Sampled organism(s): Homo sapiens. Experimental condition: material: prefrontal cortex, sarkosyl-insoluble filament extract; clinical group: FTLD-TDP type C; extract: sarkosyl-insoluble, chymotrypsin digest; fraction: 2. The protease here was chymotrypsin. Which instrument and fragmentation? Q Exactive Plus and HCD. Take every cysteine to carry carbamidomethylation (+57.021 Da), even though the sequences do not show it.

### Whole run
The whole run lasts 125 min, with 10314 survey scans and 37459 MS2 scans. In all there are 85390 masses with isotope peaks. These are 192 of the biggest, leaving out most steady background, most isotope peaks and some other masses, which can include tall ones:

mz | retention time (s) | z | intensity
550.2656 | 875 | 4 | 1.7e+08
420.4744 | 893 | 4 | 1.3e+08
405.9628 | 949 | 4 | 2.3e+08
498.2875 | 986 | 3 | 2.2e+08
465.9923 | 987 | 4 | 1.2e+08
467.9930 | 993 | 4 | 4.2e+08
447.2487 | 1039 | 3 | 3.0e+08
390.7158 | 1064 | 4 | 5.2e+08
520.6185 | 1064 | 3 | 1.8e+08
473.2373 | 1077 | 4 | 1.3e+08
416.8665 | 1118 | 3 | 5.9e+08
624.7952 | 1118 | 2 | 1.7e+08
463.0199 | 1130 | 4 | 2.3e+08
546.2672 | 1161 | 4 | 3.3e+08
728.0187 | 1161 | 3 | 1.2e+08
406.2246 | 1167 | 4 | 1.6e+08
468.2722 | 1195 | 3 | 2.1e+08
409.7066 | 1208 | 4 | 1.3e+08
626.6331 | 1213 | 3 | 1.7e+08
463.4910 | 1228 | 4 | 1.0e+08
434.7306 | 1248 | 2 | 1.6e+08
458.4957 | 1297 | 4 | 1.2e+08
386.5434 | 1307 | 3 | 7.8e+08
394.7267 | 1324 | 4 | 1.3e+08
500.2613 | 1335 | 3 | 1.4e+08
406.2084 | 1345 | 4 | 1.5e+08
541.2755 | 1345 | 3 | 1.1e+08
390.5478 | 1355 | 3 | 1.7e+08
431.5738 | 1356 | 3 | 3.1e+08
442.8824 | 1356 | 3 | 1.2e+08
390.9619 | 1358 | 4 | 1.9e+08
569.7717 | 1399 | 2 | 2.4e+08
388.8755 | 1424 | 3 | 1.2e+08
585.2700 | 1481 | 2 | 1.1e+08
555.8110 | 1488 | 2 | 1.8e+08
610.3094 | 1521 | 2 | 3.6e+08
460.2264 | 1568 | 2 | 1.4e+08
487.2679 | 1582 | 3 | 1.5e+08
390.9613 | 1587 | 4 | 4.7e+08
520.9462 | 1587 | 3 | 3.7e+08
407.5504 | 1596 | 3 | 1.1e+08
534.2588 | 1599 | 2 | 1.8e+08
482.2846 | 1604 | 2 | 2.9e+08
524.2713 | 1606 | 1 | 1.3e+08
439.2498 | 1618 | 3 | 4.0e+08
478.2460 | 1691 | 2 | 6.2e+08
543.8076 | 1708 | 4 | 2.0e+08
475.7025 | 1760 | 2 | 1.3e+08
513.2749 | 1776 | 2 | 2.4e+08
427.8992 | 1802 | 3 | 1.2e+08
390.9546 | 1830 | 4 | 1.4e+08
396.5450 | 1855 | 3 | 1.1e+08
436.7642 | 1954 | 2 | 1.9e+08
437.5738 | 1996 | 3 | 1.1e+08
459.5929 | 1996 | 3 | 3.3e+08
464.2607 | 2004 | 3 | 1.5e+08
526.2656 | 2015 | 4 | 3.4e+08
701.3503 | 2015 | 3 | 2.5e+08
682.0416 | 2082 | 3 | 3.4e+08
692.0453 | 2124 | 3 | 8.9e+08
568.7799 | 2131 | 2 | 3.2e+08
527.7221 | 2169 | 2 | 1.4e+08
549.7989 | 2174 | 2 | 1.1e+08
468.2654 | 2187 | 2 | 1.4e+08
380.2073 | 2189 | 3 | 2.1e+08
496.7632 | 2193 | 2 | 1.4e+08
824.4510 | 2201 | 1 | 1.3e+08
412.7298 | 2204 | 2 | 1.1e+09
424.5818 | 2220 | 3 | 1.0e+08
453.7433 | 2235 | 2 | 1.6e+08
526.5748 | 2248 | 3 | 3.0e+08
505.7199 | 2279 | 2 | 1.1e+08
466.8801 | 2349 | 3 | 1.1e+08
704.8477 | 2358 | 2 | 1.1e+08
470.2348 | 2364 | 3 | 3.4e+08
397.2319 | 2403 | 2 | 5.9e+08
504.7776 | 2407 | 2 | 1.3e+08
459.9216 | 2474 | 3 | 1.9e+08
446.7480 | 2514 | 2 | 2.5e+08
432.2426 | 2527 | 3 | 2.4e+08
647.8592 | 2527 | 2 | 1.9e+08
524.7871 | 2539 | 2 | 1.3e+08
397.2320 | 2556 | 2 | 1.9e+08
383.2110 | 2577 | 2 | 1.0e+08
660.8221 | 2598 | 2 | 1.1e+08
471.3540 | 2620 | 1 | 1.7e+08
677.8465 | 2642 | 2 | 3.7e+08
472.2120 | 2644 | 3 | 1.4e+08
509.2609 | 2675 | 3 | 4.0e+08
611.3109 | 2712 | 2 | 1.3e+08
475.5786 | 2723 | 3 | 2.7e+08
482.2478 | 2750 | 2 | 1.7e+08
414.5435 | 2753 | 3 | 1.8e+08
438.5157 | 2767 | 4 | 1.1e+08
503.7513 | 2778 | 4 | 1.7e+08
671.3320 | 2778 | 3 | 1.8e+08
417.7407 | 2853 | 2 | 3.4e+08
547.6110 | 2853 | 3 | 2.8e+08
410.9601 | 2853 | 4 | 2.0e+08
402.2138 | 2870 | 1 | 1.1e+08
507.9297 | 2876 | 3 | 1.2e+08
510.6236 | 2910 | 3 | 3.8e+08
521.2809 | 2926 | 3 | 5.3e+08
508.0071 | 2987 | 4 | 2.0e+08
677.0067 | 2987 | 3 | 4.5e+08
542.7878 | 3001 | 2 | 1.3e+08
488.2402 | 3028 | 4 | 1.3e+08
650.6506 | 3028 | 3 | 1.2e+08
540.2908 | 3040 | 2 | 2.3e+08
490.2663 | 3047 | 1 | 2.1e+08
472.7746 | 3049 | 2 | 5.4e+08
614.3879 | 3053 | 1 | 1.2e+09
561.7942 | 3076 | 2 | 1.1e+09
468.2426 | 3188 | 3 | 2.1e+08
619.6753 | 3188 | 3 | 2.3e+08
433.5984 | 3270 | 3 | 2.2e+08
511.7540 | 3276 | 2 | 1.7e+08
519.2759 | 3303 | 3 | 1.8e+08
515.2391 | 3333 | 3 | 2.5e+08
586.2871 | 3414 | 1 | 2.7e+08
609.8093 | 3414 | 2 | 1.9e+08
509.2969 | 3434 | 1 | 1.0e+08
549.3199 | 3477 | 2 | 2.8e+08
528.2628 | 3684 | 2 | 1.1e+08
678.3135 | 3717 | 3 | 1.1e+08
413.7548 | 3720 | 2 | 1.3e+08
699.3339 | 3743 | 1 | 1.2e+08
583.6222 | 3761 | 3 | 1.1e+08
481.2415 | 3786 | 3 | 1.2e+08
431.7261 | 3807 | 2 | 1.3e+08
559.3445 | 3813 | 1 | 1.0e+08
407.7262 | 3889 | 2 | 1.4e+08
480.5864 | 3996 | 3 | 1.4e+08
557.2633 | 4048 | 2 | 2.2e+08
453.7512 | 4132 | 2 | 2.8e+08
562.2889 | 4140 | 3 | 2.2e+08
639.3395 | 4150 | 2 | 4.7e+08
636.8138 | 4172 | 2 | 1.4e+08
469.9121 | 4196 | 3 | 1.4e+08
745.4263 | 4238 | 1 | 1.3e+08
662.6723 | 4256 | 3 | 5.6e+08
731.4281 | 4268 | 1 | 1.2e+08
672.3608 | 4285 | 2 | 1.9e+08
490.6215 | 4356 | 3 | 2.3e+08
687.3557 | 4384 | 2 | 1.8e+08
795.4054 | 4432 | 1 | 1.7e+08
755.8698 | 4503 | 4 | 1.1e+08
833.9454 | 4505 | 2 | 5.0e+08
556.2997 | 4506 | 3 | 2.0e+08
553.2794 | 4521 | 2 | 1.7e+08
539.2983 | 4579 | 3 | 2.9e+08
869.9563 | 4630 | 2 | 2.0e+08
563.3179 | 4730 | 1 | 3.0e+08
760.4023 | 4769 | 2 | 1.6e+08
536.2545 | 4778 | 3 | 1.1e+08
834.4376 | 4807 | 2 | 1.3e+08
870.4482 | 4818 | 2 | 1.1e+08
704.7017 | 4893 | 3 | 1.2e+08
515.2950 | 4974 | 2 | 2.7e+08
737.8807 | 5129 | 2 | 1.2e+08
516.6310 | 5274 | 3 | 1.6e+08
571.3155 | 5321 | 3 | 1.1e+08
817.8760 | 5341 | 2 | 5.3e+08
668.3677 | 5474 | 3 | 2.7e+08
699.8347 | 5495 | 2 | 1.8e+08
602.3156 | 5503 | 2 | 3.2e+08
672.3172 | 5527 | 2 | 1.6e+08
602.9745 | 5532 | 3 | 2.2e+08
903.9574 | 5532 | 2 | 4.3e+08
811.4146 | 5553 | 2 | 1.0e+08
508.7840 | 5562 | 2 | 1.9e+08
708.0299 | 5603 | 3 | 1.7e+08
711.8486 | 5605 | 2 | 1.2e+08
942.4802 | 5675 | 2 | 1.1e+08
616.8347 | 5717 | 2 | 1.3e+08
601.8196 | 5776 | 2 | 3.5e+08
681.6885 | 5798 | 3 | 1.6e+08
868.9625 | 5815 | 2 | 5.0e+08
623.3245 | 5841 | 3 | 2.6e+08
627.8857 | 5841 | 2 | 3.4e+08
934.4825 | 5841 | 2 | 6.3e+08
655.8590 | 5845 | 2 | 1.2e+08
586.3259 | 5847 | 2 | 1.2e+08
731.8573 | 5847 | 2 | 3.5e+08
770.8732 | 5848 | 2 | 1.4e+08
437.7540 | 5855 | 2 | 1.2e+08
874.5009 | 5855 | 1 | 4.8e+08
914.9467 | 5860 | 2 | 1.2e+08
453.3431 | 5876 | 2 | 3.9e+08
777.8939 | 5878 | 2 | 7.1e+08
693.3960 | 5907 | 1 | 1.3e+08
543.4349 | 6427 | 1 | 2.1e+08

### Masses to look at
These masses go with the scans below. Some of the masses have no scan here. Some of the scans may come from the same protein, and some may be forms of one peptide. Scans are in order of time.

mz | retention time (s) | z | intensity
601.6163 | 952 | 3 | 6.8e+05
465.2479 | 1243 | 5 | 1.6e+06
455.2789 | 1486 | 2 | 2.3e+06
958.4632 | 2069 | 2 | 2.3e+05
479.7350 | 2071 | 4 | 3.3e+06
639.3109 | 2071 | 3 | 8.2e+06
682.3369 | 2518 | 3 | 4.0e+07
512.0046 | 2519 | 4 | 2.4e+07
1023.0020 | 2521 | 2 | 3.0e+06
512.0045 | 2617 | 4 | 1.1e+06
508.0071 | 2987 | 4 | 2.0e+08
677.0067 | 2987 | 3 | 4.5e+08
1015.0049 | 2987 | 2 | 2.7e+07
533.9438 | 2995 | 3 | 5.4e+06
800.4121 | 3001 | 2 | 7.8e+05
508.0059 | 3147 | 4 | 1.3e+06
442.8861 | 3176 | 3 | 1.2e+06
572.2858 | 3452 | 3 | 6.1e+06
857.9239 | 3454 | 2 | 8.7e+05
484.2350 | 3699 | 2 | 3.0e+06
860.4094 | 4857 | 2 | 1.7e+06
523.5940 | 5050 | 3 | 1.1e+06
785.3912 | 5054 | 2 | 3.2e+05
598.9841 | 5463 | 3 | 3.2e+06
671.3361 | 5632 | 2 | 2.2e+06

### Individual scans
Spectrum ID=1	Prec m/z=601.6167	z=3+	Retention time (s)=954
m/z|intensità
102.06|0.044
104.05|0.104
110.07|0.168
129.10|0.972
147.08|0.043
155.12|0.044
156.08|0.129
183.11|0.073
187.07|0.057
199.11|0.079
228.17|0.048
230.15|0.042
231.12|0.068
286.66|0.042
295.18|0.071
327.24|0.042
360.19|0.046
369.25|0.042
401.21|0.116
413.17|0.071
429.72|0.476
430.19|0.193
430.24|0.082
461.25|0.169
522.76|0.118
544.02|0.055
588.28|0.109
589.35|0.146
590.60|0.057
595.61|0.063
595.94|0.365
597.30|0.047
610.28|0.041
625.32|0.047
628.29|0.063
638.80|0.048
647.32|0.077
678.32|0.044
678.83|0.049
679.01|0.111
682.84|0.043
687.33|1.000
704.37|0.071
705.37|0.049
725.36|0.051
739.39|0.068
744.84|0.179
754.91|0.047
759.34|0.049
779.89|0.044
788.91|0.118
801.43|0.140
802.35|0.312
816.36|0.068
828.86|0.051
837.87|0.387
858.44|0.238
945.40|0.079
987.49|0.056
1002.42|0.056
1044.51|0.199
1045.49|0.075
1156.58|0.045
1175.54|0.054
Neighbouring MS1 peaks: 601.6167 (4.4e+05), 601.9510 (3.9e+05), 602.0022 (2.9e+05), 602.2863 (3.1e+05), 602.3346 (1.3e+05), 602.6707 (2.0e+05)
Suggested sequence: KADDPTMGEGPDKARSQ
Chance of being right: 0.99
Protein: Syntaxin-binding protein 1 (STXBP1, P61764)
Fragment annotation:
- 687.33: y13 2+
- 429.72: y8 2+
- 837.87: y16 2+
- 595.94: p-NH3 3+
- 802.35: y15 2+
- 858.44: y8
- 1044.51: y10
- 430.19: b4
- 744.84: y14 2+
- 461.25: y4
- 589.35: y5
- 801.43: y7
- 522.76: y10 2+
- 401.21: y7 2+
- 588.28: y11 2+
- 104.05: immonium M
- 945.40: b9
- 199.11: PT internal
- 183.11: b2-NH3
- 413.17: b4-NH3
- 295.18: y5 2+
- 704.37: y6
- 231.12: y4 2+
- 816.36: b8
- 595.61: p-H2O 3+
- 628.29: b6
- 187.07: AD internal
- 1002.42: b10
- 987.49: y9
- 1175.54: y11
- 828.86: y16-H2O 2+
- 678.83: y13-NH3 2+
- 759.34: b7
- 638.80: y12 2+
- 102.06: immonium E
- 678.32: y13-H2O 2+
- 147.08: y1
- 286.66: y5-NH3 2+
- 610.28: b6-H2O

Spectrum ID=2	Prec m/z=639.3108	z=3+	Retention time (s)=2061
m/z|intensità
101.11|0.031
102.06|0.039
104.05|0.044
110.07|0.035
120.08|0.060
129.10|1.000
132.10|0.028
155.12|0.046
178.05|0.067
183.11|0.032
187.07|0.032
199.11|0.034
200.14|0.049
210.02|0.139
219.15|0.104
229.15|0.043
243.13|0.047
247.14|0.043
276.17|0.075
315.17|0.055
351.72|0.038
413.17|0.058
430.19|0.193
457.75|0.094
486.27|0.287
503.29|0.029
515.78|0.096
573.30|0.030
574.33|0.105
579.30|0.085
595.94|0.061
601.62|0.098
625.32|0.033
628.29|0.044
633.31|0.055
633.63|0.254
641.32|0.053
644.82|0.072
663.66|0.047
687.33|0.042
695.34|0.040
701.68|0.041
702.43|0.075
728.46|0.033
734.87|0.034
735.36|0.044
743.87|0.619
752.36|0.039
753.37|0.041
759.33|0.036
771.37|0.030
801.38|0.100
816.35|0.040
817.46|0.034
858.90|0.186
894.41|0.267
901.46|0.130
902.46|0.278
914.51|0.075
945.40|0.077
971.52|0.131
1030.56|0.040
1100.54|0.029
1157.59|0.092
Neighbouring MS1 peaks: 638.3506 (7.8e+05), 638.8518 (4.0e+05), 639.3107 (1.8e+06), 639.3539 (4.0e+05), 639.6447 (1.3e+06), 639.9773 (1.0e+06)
Relative to scan 1, the neutral mass is about 113.08 Da heavier. Recurring here: that scan's b4, b6, b7, b8 and b9. Moved by the same mass, divided by the ion's charge: scan 1's y4 to 574.33 (y5 here), y5 2+ to 351.72 (y6 2+ here), y7 to 914.51 (y8 here), y7 2+ to 457.75 (y8 2+ here), y8 to 971.52 (y9 here).
Suggested sequence: KADDPTMGEGPDKARSQL
Chance of being right: 0.99
Protein: Syntaxin-binding protein 1 (STXBP1, P61764)
Fragment annotation:
- 743.87: y14 2+
- 486.27: y9 2+
- 894.41: y17 2+
- 633.63: p-NH3 3+
- 430.19: b4
- 858.90: y16 2+
- 971.52: y9
- 574.33: y5
- 801.38: y15 2+
- 457.75: y8 2+
- 1157.59: y11
- 579.30: y11 2+
- 945.40: b9
- 914.51: y8
- 644.82: y12 2+
- 413.17: b4-NH3
- 315.17: b3
- 633.31: p-H2O 3+
- 200.14: b2
- 243.13: y2-NH3
- 735.36: y14-NH3 2+
- 628.29: b6
- 104.05: immonium M
- 695.34: y13 2+
- 816.35: b8
- 102.06: immonium E
- 351.72: y6 2+
- 759.33: b7
- 734.87: y14-H2O 2+
- 199.11: PT internal
- 187.07: AD internal
- 183.11: b2-NH3
- 101.11: a1
- 503.29: y4
- 132.10: y1

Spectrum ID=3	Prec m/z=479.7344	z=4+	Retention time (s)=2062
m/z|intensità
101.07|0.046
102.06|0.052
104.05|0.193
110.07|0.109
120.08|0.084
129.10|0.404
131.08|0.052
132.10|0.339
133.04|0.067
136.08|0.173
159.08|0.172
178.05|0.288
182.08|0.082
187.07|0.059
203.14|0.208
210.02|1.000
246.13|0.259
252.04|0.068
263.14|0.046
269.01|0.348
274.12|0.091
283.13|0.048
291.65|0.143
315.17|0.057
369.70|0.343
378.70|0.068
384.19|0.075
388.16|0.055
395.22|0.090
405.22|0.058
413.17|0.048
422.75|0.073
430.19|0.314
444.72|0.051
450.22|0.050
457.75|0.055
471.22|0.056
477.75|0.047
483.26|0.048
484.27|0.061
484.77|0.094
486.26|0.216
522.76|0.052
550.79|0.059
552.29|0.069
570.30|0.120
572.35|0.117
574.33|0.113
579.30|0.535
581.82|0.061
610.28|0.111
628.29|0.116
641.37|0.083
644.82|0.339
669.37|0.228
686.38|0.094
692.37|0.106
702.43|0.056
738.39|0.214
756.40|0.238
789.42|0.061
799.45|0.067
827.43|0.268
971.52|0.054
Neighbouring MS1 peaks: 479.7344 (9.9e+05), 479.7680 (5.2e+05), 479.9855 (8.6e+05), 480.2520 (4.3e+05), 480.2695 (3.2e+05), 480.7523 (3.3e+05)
Same neutral mass as scan 2, at another charge and at about the same time. Shared peaks include that scan's b4, b6, y1, y5, y9, y9 2+, y11 2+ and y12 2+.
Suggested sequence: KADDPTMGEGPDKARSQL
Chance of being right: 0.99
Protein: Syntaxin-binding protein 1 (STXBP1, P61764)
Fragment annotation:
- 579.30: y11 2+
- 644.82: y12 2+
- 132.10: y1
- 430.19: b4
- 486.26: y9 2+
- 104.05: immonium M
- 570.30: y11-H2O 2+
- 628.29: b6
- 574.33: y5
- 610.28: b6-H2O
- 799.45: y7-H2O
- 550.79: y10 2+
- 315.17: b3
- 702.43: y6
- 971.52: y9
- 102.06: immonium E
- 413.17: b4-NH3
- 477.75: y9-NH3 2+
- 101.07: immonium Q

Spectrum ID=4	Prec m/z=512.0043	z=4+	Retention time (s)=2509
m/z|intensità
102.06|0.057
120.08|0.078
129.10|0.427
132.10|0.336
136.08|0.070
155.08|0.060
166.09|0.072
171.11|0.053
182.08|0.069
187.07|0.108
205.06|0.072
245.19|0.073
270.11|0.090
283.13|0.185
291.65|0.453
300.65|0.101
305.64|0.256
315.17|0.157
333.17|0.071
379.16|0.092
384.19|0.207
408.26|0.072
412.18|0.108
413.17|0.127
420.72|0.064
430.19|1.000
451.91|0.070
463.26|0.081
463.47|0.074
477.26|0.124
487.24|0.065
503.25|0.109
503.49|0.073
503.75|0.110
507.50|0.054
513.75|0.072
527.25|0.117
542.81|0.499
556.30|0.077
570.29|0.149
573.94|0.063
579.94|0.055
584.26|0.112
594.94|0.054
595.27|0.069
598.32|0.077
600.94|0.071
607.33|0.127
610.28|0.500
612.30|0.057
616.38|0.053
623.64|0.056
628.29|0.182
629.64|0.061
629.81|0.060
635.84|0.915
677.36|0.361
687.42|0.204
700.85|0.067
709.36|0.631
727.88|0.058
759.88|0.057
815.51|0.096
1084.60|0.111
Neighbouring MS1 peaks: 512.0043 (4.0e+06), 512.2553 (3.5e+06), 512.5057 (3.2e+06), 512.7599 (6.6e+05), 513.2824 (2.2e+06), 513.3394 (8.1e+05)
Compared with scan 2, this peptide measures about 129.08 Da heavier. The peaks in common include that scan's b3, b4, b6 and y1. Moved by the same mass, divided by the ion's charge: scan 2's y12 2+ to 709.36 (y13 2+ here), y13 2+ to 759.88 (y14 2+ here).
Suggested sequence: KADDPTM[Oxidation]GEGPDKARSQLL
Chance of being right: 0.99
Protein: Syntaxin-binding protein 1 (STXBP1, P61764)
Fragment annotation:
- 430.19: b4
- 635.84: y12 2+
- 709.36: y13 2+
- 610.28: b6-H2O
- 542.81: y10 2+
- 677.36: y13-CH4SO 2+
- 132.10: y1
- 305.64: b6-H2O 2+
- 687.42: y6
- 628.29: b6
- 315.17: b3
- 607.33: y11 2+
- 413.17: b4-NH3
- 527.25: b5
- 1084.60: y10
- 187.07: AD internal
- 412.18: b4-H2O
- 815.51: y7
- 379.16: b7-H2O 2+
- 270.11: GPD internal
- 598.32: y11-H2O 2+
- 245.19: y2
- 205.06: M[Oxidation]G internal
- 408.26: y7 2+
- 600.94: b17 3+
- 700.85: y13-NH3 2+
- 155.08: GP internal
- 759.88: y14 2+
- 102.06: immonium E
- 507.50: p-H2O 4+
- 616.38: y5

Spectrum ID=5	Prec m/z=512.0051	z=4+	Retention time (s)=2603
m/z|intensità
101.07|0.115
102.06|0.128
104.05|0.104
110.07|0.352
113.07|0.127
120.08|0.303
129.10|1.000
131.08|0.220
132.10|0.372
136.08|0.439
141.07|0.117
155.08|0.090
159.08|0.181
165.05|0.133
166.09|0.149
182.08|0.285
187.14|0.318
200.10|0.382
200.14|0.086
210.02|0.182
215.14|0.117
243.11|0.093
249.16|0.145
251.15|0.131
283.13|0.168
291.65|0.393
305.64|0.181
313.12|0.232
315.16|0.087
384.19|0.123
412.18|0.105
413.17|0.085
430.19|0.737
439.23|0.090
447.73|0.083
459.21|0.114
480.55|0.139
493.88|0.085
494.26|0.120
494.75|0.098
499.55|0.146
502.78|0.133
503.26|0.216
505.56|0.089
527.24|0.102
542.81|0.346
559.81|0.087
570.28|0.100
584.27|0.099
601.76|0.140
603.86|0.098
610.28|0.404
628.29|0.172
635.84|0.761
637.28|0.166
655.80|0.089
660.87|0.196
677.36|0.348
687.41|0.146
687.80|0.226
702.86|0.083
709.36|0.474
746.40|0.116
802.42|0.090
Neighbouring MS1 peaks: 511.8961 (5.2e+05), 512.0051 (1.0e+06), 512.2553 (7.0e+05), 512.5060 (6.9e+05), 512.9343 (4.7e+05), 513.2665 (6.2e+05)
The same precursor as scan 4, but 2 min later. The peaks in common include scan 4's b4, b5, b6, y1, y6, y10 2+, y12 2+ and y13 2+.
Suggested sequence: KADDPTM[Oxidation]GEGPDKARSQLL
Chance of being right: 0.99
Protein: Syntaxin-binding protein 1 (STXBP1, P61764)
Fragment annotation:
- 635.84: y12 2+
- 430.19: b4
- 709.36: y13 2+
- 610.28: b6-H2O
- 132.10: y1
- 677.36: y13-CH4SO 2+
- 542.81: y10 2+
- 305.64: b6-H2O 2+
- 628.29: b6
- 687.41: y6
- 102.06: immonium E
- 101.07: immonium Q
- 412.18: b4-H2O
- 104.05: immonium M
- 527.24: b5
- 315.16: b3
- 200.14: b2
- 413.17: b4-NH3

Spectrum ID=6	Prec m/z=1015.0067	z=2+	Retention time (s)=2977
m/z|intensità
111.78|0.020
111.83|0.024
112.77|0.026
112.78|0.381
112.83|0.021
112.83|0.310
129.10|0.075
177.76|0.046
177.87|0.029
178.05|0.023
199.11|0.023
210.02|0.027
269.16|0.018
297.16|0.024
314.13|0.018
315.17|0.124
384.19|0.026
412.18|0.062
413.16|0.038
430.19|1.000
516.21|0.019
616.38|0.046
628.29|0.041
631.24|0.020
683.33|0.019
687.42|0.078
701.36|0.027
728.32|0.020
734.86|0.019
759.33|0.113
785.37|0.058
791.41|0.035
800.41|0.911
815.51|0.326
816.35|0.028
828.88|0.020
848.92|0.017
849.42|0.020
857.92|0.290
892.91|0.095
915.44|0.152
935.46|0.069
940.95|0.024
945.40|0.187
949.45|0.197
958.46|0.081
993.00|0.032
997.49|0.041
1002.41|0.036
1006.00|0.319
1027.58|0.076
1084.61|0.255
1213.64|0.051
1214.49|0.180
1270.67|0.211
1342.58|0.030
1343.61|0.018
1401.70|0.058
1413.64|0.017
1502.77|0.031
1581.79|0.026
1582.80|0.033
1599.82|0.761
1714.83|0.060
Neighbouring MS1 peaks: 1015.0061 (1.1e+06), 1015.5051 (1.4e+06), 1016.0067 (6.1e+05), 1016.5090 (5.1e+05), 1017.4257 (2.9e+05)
Compared with scan 4, the neutral mass is about 15.99 Da lighter. The peaks in common include scan 4's b3, b4, b6, y5, y6, y7 and y10. Shifted by that mass, divided by the ion's charge: that scan's y13 2+ to 701.36.
Suggested sequence: KADDPTMGEGPDKARSQLL
Chance of being right: 0.99
Protein: Syntaxin-binding protein 1 (STXBP1, P61764)
Fragment annotation:
- 430.19: b4
- 800.41: y15 2+
- 1599.82: y15
- 815.51: y7
- 1006.00: p-H2O 2+
- 857.92: y16 2+
- 1084.61: y10
- 1270.67: y12
- 949.45: b18 2+
- 945.40: b9
- 1214.49: b12
- 915.44: y17 2+
- 315.17: b3
- 759.33: b7
- 892.91: b17 2+
- 687.42: y6
- 1027.58: y9
- 412.18: b4-H2O
- 1714.83: y16
- 1401.70: y13
- 785.37: b15 2+
- 1213.64: y11
- 616.38: y5
- 628.29: b6
- 413.16: b4-NH3
- 1002.41: b10
- 791.41: y15-H2O 2+
- 1582.80: y15-NH3
- 1502.77: y14
- 1342.58: b13
- 816.35: b8
- 701.36: y13 2+
- 1581.79: y15-H2O
- 297.16: b3-H2O
- 940.95: b18-NH3 2+
- 199.11: PT internal
- 849.42: y16-NH3 2+
- 828.88: b16 2+
- 516.21: PTMGE internal
- 314.13: DPT internal
- 1413.64: b14
- 848.92: y16-H2O 2+

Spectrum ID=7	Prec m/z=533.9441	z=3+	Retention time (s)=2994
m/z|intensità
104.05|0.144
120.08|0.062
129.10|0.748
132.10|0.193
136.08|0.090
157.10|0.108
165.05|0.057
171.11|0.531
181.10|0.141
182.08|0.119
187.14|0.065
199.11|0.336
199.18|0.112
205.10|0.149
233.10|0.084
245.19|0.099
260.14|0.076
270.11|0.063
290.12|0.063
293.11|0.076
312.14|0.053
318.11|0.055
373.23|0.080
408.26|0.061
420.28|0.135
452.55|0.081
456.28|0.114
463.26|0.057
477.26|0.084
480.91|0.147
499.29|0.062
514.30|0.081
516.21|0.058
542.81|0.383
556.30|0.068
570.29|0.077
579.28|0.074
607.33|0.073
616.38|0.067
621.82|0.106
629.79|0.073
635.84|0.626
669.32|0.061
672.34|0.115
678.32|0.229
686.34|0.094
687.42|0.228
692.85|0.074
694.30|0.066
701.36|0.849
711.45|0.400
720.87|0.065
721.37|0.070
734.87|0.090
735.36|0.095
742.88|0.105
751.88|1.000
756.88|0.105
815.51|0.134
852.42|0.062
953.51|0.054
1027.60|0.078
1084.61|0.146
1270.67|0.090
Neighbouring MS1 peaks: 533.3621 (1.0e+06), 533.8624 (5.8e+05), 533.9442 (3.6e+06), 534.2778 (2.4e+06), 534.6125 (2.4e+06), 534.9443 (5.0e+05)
Against scan 6, this peptide measures about 429.19 Da lighter. The peaks in common include scan 6's y5, y6, y7, y9, y10, y12 and y13 2+. Moved by the same mass, divided by the ion's charge: that scan's b9 to 516.21 (b5 here), b17 2+ to 678.32 (b13 2+ here), b18 2+ to 734.87 (b14 2+ here).
Suggested sequence: PTMGEGPDKARSQLL
Chance of being right: 0.99
Protein: Syntaxin-binding protein 1 (STXBP1, P61764)
Fragment annotation:
- 751.88: y14 2+
- 701.36: y13 2+
- 635.84: y12 2+
- 171.11: a2
- 542.81: y10 2+
- 199.11: b2
- 678.32: b13 2+
- 687.42: y6
- 132.10: y1
- 205.10: TM-CO internal
- 1084.61: y10
- 104.05: immonium M
- 181.10: b2-H2O
- 815.51: y7
- 742.88: y14-H2O 2+
- 245.19: y2
- 735.36: b14 2+ iso1
- 734.87: b14 2+
- 1270.67: y12
- 233.10: TM internal
- 514.30: y9 2+
- 1027.60: y9
- 692.85: y13-NH3 2+
- 607.33: y11 2+
- 616.38: y5
- 270.11: GPD internal
- 290.12: TMG internal
- 408.26: y7 2+
- 669.32: b13-H2O 2+
- 516.21: b5
- 318.11: MGE internal
- 312.14: b3-H2O

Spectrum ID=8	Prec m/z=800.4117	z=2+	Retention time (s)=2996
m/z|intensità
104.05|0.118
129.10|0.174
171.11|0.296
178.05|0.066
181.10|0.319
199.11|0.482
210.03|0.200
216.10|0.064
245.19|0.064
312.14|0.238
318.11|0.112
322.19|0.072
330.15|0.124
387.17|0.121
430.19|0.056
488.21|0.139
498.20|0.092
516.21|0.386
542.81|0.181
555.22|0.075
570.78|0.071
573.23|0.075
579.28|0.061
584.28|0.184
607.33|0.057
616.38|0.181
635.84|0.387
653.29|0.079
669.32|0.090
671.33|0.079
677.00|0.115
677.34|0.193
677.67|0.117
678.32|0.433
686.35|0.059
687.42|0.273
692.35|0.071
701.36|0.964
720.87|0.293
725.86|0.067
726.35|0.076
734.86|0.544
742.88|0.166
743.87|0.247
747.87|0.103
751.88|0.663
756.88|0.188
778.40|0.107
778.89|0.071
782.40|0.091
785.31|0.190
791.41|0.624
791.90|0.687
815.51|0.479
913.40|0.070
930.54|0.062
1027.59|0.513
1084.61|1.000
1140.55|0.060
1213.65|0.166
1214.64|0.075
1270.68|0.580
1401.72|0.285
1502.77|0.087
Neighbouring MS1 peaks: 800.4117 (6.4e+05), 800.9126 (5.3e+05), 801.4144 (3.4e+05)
The same neutral mass as scan 7, at another charge and at about the same time. Recurring here: that scan's y9, y10, y10 2+, y11 2+, y12, y12 2+, y13 2+ and y14 2+.
Suggested sequence: PTMGEGPDKARSQLL
Chance of being right: 0.99
Protein: Syntaxin-binding protein 1 (STXBP1, P61764)
Fragment annotation:
- 1084.61: y10
- 701.36: y13 2+
- 791.90: p-NH3 2+
- 751.88: y14 2+
- 791.41: p-H2O 2+
- 1270.68: y12
- 734.86: b14 2+
- 1027.59: y9
- 199.11: b2
- 815.51: y7
- 678.32: b13 2+
- 635.84: y12 2+
- 516.21: b5
- 181.10: b2-H2O
- 171.11: a2
- 1401.72: y13
- 687.42: y6
- 312.14: b3-H2O
- 785.31: b8
- 542.81: y10 2+
- 616.38: y5
- 1213.65: y11
- 742.88: y14-H2O 2+
- 488.21: a5
- 330.15: b3
- 387.17: b4
- 104.05: immonium M
- 318.11: MGE internal
- 498.20: b5-H2O
- 669.32: b13-H2O 2+
- 1502.77: y14
- 726.35: b14-NH3 2+
- 573.23: b6
- 555.22: b6-H2O
- 570.78: b11 2+
- 692.35: y13-H2O 2+
- 725.86: b14-H2O 2+
- 245.19: y2
- 216.10: SQ internal
- 930.54: y8
- 1140.55: b11
- 607.33: y11 2+

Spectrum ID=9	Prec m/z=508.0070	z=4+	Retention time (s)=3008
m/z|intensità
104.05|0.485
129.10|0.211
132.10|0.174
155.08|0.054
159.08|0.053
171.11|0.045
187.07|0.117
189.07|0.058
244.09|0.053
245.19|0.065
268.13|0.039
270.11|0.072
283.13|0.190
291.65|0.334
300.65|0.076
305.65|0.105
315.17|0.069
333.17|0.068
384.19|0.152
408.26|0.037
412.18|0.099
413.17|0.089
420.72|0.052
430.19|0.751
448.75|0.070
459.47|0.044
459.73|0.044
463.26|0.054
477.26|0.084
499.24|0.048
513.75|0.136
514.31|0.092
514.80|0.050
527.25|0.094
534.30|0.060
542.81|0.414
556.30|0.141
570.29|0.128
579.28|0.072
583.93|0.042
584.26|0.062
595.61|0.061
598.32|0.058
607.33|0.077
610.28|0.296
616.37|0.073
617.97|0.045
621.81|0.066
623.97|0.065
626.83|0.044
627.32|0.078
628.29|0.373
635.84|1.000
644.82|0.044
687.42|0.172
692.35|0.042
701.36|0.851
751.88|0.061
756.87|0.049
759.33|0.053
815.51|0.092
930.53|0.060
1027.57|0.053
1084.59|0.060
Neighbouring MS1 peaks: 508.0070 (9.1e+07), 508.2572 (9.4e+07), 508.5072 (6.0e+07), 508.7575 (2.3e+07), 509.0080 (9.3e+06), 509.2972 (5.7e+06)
Same neutral mass as scan 6, at another charge. Recurring here: scan 6's b3, b4, b6, b7, y5, y6, y7 and y13 2+.
Suggested sequence: KADDPTMGEGPDKARSQLL
Chance of being right: 0.99
Protein: Syntaxin-binding protein 1 (STXBP1, P61764)
Fragment annotation:
- 635.84: y12 2+
- 701.36: y13 2+
- 430.19: b4
- 104.05: immonium M
- 542.81: y10 2+
- 628.29: b6
- 610.28: b6-H2O
- 132.10: y1
- 687.42: y6
- 187.07: AD internal
- 305.65: b6-H2O 2+
- 412.18: b4-H2O
- 527.25: b5
- 815.51: y7
- 413.17: b4-NH3
- 627.32: y12-NH3 2+
- 607.33: y11 2+
- 616.37: y5
- 270.11: GPD internal
- 315.17: b3
- 245.19: y2
- 595.61: b17 3+
- 751.88: y14 2+
- 930.53: y8
- 534.30: y10-NH3 2+
- 189.07: MG internal
- 598.32: y11-H2O 2+
- 155.08: GP internal
- 759.33: b7
- 159.08: AD-CO internal
- 244.09: GEG internal
- 626.83: y12-H2O 2+
- 692.35: y13-H2O 2+
- 408.26: y7 2+

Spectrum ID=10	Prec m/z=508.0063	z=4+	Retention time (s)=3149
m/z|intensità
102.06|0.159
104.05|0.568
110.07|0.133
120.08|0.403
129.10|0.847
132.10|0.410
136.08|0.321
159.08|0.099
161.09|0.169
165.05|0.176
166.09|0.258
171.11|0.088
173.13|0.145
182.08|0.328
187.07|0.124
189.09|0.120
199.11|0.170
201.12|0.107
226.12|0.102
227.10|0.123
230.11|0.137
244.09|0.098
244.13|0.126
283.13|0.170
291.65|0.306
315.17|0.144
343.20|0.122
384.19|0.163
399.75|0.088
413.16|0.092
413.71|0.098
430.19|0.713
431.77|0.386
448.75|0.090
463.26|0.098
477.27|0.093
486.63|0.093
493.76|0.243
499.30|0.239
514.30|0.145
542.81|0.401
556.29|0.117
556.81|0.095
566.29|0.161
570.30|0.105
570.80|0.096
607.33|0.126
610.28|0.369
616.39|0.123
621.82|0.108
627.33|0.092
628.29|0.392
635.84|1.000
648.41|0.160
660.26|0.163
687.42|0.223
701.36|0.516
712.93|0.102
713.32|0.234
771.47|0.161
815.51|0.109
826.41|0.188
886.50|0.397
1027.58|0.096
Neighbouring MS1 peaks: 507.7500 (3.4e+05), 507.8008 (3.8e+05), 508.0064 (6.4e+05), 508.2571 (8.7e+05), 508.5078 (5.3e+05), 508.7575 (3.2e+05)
Same neutral mass as scan 6, in a different charge state, but 3 min later. The peaks in common include scan 6's b3, b4, b6, y6, y7, y9 and y13 2+.
Suggested sequence: KADDPTMGEGPDKARSQLL
Chance of being right: 0.98
Protein: Syntaxin-binding protein 1 (STXBP1, P61764)
Fragment annotation:
- 635.84: y12 2+
- 430.19: b4
- 104.05: immonium M
- 701.36: y13 2+
- 132.10: y1
- 542.81: y10 2+
- 628.29: b6
- 610.28: b6-H2O
- 687.42: y6
- 102.06: immonium E
- 514.30: y9 2+
- 315.17: b3
- 607.33: y11 2+
- 343.20: y9 3+
- 815.51: y7
- 244.09: GEG internal
- 1027.58: y9
- 413.16: b4-NH3
- 627.33: y12-NH3 2+
- 399.75: y7-NH3 2+

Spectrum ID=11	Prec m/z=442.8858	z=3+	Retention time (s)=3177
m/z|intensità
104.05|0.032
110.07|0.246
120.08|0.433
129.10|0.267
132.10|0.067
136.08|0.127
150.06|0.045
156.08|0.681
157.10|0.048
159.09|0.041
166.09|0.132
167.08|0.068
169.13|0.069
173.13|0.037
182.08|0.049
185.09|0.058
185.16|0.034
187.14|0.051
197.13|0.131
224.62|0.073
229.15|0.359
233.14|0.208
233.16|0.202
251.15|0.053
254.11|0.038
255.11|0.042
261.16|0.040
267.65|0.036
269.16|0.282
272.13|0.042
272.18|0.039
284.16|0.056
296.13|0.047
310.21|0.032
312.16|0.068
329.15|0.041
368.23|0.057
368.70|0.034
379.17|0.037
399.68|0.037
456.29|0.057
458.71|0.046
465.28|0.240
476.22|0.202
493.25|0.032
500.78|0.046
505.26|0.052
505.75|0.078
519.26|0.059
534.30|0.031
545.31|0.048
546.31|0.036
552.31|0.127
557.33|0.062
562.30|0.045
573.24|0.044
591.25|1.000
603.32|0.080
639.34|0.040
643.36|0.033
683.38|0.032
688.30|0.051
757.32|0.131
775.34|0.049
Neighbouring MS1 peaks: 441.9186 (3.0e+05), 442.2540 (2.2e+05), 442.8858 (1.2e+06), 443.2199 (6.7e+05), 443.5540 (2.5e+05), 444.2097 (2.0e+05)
Suggested sequence: DRGFDPSSPVLH
Chance of being right: 0.99
Protein: Syntaxin-binding protein 1 (STXBP1, P61764)
Fragment annotation:
- 591.25: b5
- 156.08: y1
- 120.08: immonium F
- 269.16: y2
- 110.07: immonium H
- 465.28: y4
- 233.14: y4 2+
- 476.22: b4
- 197.13: PV internal
- 757.32: b7-H2O
- 552.31: y5
- 169.13: PV-CO internal
- 167.08: PS-H2O internal
- 185.09: PS internal
- 368.23: y3
- 284.16: SPV internal
- 251.15: y2-H2O
- 688.30: b6
- 775.34: b7
- 157.10: PS-CO internal
- 296.13: b5 2+
- 573.24: b5-H2O
- 255.11: b2-NH3
- 272.13: b2
- 329.15: b3
- 639.34: y6
- 379.17: b7-H2O 2+
- 267.65: y5-H2O 2+
- 368.70: y7 2+
- 310.21: PVL internal
- 534.30: y5-H2O

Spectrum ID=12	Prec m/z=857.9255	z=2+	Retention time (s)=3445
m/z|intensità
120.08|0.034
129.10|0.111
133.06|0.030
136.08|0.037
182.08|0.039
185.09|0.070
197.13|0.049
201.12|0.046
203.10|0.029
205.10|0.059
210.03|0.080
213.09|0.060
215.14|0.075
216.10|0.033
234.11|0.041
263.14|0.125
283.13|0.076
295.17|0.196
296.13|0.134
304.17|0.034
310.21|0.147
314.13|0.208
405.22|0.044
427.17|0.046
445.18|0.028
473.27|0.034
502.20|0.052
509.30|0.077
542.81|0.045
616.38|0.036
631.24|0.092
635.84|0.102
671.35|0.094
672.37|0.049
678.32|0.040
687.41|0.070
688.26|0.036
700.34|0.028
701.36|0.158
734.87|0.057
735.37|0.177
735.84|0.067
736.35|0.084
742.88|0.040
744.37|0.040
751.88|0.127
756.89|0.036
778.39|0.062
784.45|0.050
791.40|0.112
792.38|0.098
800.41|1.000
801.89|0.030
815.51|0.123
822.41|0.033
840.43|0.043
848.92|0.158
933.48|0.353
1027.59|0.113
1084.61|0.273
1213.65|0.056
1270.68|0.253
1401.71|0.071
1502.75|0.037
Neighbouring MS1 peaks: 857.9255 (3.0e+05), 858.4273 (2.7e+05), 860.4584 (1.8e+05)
Relative to scan 7, the neutral mass is about 115.03 Da heavier. Shared peaks include that scan's y7, y9, y10, y10 2+, y12, y12 2+, y13 2+ and y14 2+. Moved by the same mass, divided by the ion's charge: that scan's b2 to 314.13 (b3 here), b5 to 631.24 (b6 here), b13 2+ to 735.84 (b14 2+ here), b14 2+ to 792.38 (b15 2+ here).
Suggested sequence: DPTMGEGPDKARSQLL
Chance of being right: 0.99
Protein: Syntaxin-binding protein 1 (STXBP1, P61764)
Fragment annotation:
- 800.41: y15 2+
- 1084.61: y10
- 1270.68: y12
- 314.13: b3
- 848.92: p-H2O 2+
- 701.36: y13 2+
- 296.13: b3-H2O
- 751.88: y14 2+
- 815.51: y7
- 1027.59: y9
- 791.40: y15-H2O 2+
- 635.84: y12 2+
- 792.38: b15 2+
- 631.24: b6
- 1401.71: y13
- 185.09: a2
- 687.41: y6
- 735.84: b14 2+
- 213.09: b2
- 1213.65: y11
- 502.20: b5
- 427.17: b4-H2O
- 542.81: y10 2+
- 742.88: y14-H2O 2+
- 1502.75: y14
- 616.38: y5
- 688.26: b7
- 216.10: SQ internal
- 445.18: b4

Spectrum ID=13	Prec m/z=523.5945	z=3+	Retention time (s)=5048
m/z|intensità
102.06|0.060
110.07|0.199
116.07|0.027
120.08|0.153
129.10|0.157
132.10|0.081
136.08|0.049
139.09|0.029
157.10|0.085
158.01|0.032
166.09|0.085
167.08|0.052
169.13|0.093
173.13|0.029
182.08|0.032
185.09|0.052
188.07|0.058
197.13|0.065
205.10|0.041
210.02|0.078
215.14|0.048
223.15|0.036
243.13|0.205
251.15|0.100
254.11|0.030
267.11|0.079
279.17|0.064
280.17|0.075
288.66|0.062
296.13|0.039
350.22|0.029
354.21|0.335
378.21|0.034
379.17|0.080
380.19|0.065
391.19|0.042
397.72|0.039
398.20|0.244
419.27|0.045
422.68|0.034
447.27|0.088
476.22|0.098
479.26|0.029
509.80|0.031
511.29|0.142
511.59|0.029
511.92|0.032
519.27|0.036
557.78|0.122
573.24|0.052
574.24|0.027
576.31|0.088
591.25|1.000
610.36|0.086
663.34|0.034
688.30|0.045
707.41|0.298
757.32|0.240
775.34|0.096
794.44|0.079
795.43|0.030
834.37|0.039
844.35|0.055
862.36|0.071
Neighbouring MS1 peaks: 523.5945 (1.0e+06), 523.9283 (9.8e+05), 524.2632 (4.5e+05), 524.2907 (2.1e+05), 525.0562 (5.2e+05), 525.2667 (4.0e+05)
Against scan 11, this peptide measures about 242.13 Da heavier. The peaks in common include that scan's b4, b5, b5 2+ and b7. Shifted by that mass, divided by the ion's charge: that scan's y1 to 398.20 (y3 here), y2 to 511.29 (y4 here), y3 to 610.36 (y5 here), y4 to 707.41 (y6 here), y4 2+ to 354.21 (y6 2+ here).
Suggested sequence: DRGFDPSSPVLHEL
Chance of being right: 0.99
Protein: Syntaxin-binding protein 1 (STXBP1, P61764)
Fragment annotation:
- 591.25: b5
- 354.21: y6 2+
- 707.41: y6
- 398.20: y3
- 757.32: b7-H2O
- 243.13: y2-H2O
- 110.07: immonium H
- 120.08: immonium F
- 511.29: y4
- 251.15: LH internal
- 476.22: b4
- 775.34: b7
- 169.13: PV-CO internal
- 576.31: PVLHE internal
- 447.27: PVLH internal
- 610.36: y5
- 157.10: PS-CO internal
- 132.10: y1
- 379.17: b7-H2O 2+
- 267.11: HE internal
- 794.44: y7
- 862.36: b8
- 197.13: PV internal
- 380.19: y3-H2O
- 102.06: immonium E
- 844.35: b8-H2O
- 167.08: PS-H2O internal
- 185.09: PS internal
- 573.24: b5-H2O
- 205.10: GF internal
- 397.72: y7 2+
- 834.37: a8
- 296.13: b5 2+
- 223.15: LH-CO internal
- 422.68: b8-H2O 2+
- 350.22: VLH internal
- 479.26: VLHE internal

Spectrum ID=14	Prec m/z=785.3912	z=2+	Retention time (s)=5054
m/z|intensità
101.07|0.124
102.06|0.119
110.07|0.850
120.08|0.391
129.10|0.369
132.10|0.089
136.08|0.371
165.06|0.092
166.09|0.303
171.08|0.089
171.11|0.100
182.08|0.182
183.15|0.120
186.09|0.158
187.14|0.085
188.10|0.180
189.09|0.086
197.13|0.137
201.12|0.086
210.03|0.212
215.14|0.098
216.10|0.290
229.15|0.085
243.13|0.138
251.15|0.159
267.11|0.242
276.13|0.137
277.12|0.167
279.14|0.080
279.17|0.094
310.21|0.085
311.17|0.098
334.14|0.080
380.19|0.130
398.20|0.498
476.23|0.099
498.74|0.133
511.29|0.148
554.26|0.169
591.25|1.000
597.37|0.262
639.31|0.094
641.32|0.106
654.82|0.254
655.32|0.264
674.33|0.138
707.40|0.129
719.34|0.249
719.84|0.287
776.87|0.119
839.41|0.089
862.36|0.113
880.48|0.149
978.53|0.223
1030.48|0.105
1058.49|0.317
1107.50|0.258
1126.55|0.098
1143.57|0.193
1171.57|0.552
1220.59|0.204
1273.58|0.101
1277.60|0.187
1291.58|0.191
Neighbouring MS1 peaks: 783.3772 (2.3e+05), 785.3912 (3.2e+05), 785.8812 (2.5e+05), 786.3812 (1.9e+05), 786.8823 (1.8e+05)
Suggested sequence: DRGFDPSSPVLHEL isolated at M+1
Chance of being right: 0.99
Protein: Syntaxin-binding protein 1 (STXBP1, P61764)
Fragment annotation:
- 591.25: b5
- 110.07: immonium H
- 1171.57: b11
- 398.20: y3
- 120.08: immonium F
- 1058.49: b10
- 719.84: b13 2+ iso1
- 655.32: b12 2+ iso1
- 654.82: b12 2+
- 719.34: b13 2+
- 267.11: HE internal
- 978.53: y9
- 1143.57: a11
- 251.15: LH internal
- 511.29: y4
- 243.13: y2-H2O
- 197.13: PV internal
- 380.19: y3-H2O
- 707.40: y6
- 102.06: immonium E
- 862.36: b8
- 476.23: b4
- 132.10: y1
- 310.21: PVL internal

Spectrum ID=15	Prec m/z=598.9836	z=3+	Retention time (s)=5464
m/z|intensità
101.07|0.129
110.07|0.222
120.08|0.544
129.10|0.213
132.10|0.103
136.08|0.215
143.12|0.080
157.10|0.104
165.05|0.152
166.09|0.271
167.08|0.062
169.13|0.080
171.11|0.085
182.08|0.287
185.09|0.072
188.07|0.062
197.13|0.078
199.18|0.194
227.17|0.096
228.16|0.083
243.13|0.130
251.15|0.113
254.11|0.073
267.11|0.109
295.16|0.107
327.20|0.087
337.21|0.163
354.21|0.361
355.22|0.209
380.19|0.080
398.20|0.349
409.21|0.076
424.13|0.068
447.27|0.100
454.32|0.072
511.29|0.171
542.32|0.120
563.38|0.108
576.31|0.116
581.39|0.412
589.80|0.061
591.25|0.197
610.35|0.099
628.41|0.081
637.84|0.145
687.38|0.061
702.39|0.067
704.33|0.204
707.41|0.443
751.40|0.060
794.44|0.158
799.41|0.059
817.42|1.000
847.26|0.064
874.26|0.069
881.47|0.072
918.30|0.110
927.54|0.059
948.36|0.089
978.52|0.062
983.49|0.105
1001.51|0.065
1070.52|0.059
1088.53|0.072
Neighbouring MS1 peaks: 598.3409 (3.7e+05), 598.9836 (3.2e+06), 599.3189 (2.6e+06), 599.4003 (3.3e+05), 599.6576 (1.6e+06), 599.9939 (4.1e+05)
Against scan 13, the neutral mass is about 226.17 Da heavier. Shared peaks include scan 13's y1, y3, y4, y5, y6, y6 2+ and y7. Moved by the same mass, divided by the ion's charge: that scan's b4 to 702.39 (b6 here), b5 to 817.42 (b7 here), b5 2+ to 409.21 (b7 2+ here), b8 to 1088.53 (b10 here).
Suggested sequence: ILDRGFDPSSPVLHEL
Chance of being right: 0.99
Protein: Syntaxin-binding protein 1 (STXBP1, P61764)
Fragment annotation:
- 817.42: b7
- 120.08: immonium F
- 707.41: y6
- 354.21: y6 2+
- 398.20: y3
- 110.07: immonium H
- 199.18: a2
- 511.29: y4
- 794.44: y7
- 243.13: y2-H2O
- 576.31: PVLHE internal
- 251.15: LH internal
- 267.11: HE internal
- 983.49: b9-H2O
- 157.10: PS-CO internal
- 132.10: y1
- 447.27: PVLH internal
- 610.35: y5
- 227.17: b2
- 380.19: y3-H2O
- 169.13: PV-CO internal
- 197.13: PV internal
- 409.21: b7 2+
- 881.47: y8
- 1088.53: b10
- 185.09: PS internal
- 702.39: b6
- 978.52: y9
- 799.41: b7-H2O
- 1070.52: b10-H2O

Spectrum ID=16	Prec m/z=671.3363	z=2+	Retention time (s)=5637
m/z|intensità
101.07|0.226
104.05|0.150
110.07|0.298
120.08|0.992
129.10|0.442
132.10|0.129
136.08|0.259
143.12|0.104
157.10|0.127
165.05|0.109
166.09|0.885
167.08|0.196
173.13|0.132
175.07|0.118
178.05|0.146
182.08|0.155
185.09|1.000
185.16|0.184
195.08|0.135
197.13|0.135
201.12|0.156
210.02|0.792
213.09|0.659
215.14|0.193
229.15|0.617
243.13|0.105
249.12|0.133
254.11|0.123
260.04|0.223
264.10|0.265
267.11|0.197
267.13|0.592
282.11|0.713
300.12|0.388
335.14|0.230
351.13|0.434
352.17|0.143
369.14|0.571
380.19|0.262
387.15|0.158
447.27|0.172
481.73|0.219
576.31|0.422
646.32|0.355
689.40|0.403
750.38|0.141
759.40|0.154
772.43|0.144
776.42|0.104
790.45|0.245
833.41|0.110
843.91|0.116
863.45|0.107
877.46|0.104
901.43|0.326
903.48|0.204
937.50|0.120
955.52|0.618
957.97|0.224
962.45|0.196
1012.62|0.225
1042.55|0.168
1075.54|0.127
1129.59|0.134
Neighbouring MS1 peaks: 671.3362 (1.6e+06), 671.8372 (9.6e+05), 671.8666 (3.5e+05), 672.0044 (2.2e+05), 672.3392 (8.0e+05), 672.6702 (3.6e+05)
Suggested sequence: DPSSPVLHELTF
Chance of being right: 0.99
Protein: Syntaxin-binding protein 1 (STXBP1, P61764)
Fragment annotation:
- 185.09: a2
- 120.08: immonium F
- 166.09: y1
- 282.11: b3-H2O
- 213.09: b2
- 955.52: y8
- 267.13: y2
- 369.14: b4-H2O
- 576.31: PVLHE internal
- 689.40: PVLHEL internal
- 300.12: b3
- 646.32: y5
- 110.07: immonium H
- 380.19: LHE internal
- 481.73: b9 2+
- 267.11: HE internal
- 962.45: b9
- 215.14: LT internal
- 447.27: PVLH internal
- 1042.55: y9
- 387.15: b4
- 759.40: y6
- 195.08: b2-H2O
- 197.13: PV internal
- 1129.59: y10
- 249.12: y2-H2O
- 1075.54: b10
- 175.07: SS internal
- 833.41: b8
- 243.13: EL internal

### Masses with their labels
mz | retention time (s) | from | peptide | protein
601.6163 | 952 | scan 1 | KADDPTMGEGPDKARSQ | STXBP1
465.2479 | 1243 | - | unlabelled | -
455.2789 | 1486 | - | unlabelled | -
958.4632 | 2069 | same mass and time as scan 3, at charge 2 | KADDPTMGEGPDKARSQL | STXBP1
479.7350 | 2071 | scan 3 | KADDPTMGEGPDKARSQL | STXBP1
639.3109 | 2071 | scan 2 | KADDPTMGEGPDKARSQL | STXBP1
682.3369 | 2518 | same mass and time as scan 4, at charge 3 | KADDPTM[Oxidation]GEGPDKARSQLL | STXBP1
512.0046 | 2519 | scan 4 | KADDPTM[Oxidation]GEGPDKARSQLL | STXBP1
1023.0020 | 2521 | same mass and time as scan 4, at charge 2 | KADDPTM[Oxidation]GEGPDKARSQLL | STXBP1
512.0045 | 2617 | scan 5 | KADDPTM[Oxidation]GEGPDKARSQLL | STXBP1
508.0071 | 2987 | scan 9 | KADDPTMGEGPDKARSQLL | STXBP1
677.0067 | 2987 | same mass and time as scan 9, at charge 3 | KADDPTMGEGPDKARSQLL | STXBP1
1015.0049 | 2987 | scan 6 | KADDPTMGEGPDKARSQLL | STXBP1
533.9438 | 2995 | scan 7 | PTMGEGPDKARSQLL | STXBP1
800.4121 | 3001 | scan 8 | PTMGEGPDKARSQLL | STXBP1
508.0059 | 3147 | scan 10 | KADDPTMGEGPDKARSQLL | STXBP1
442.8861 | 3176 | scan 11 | DRGFDPSSPVLH | STXBP1
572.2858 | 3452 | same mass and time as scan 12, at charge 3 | DPTMGEGPDKARSQLL | STXBP1
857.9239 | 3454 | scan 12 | DPTMGEGPDKARSQLL | STXBP1
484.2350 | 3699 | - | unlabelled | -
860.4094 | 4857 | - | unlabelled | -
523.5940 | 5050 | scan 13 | DRGFDPSSPVLHEL | STXBP1
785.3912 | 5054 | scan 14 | DRGFDPSSPVLHEL isolated at M+1 | STXBP1
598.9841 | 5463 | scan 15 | ILDRGFDPSSPVLHEL | STXBP1
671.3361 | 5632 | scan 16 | DPSSPVLHELTF | STXBP1

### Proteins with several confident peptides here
- Scans 1, 2, 3, 4, 5, 6, 7, 8, 9, 10, 11, 12, 13, 14, 15 and 16: 9 peptides of Syntaxin-binding protein 1 (STXBP1, P61764). These scans cover residues 213-249 of its 594 residues.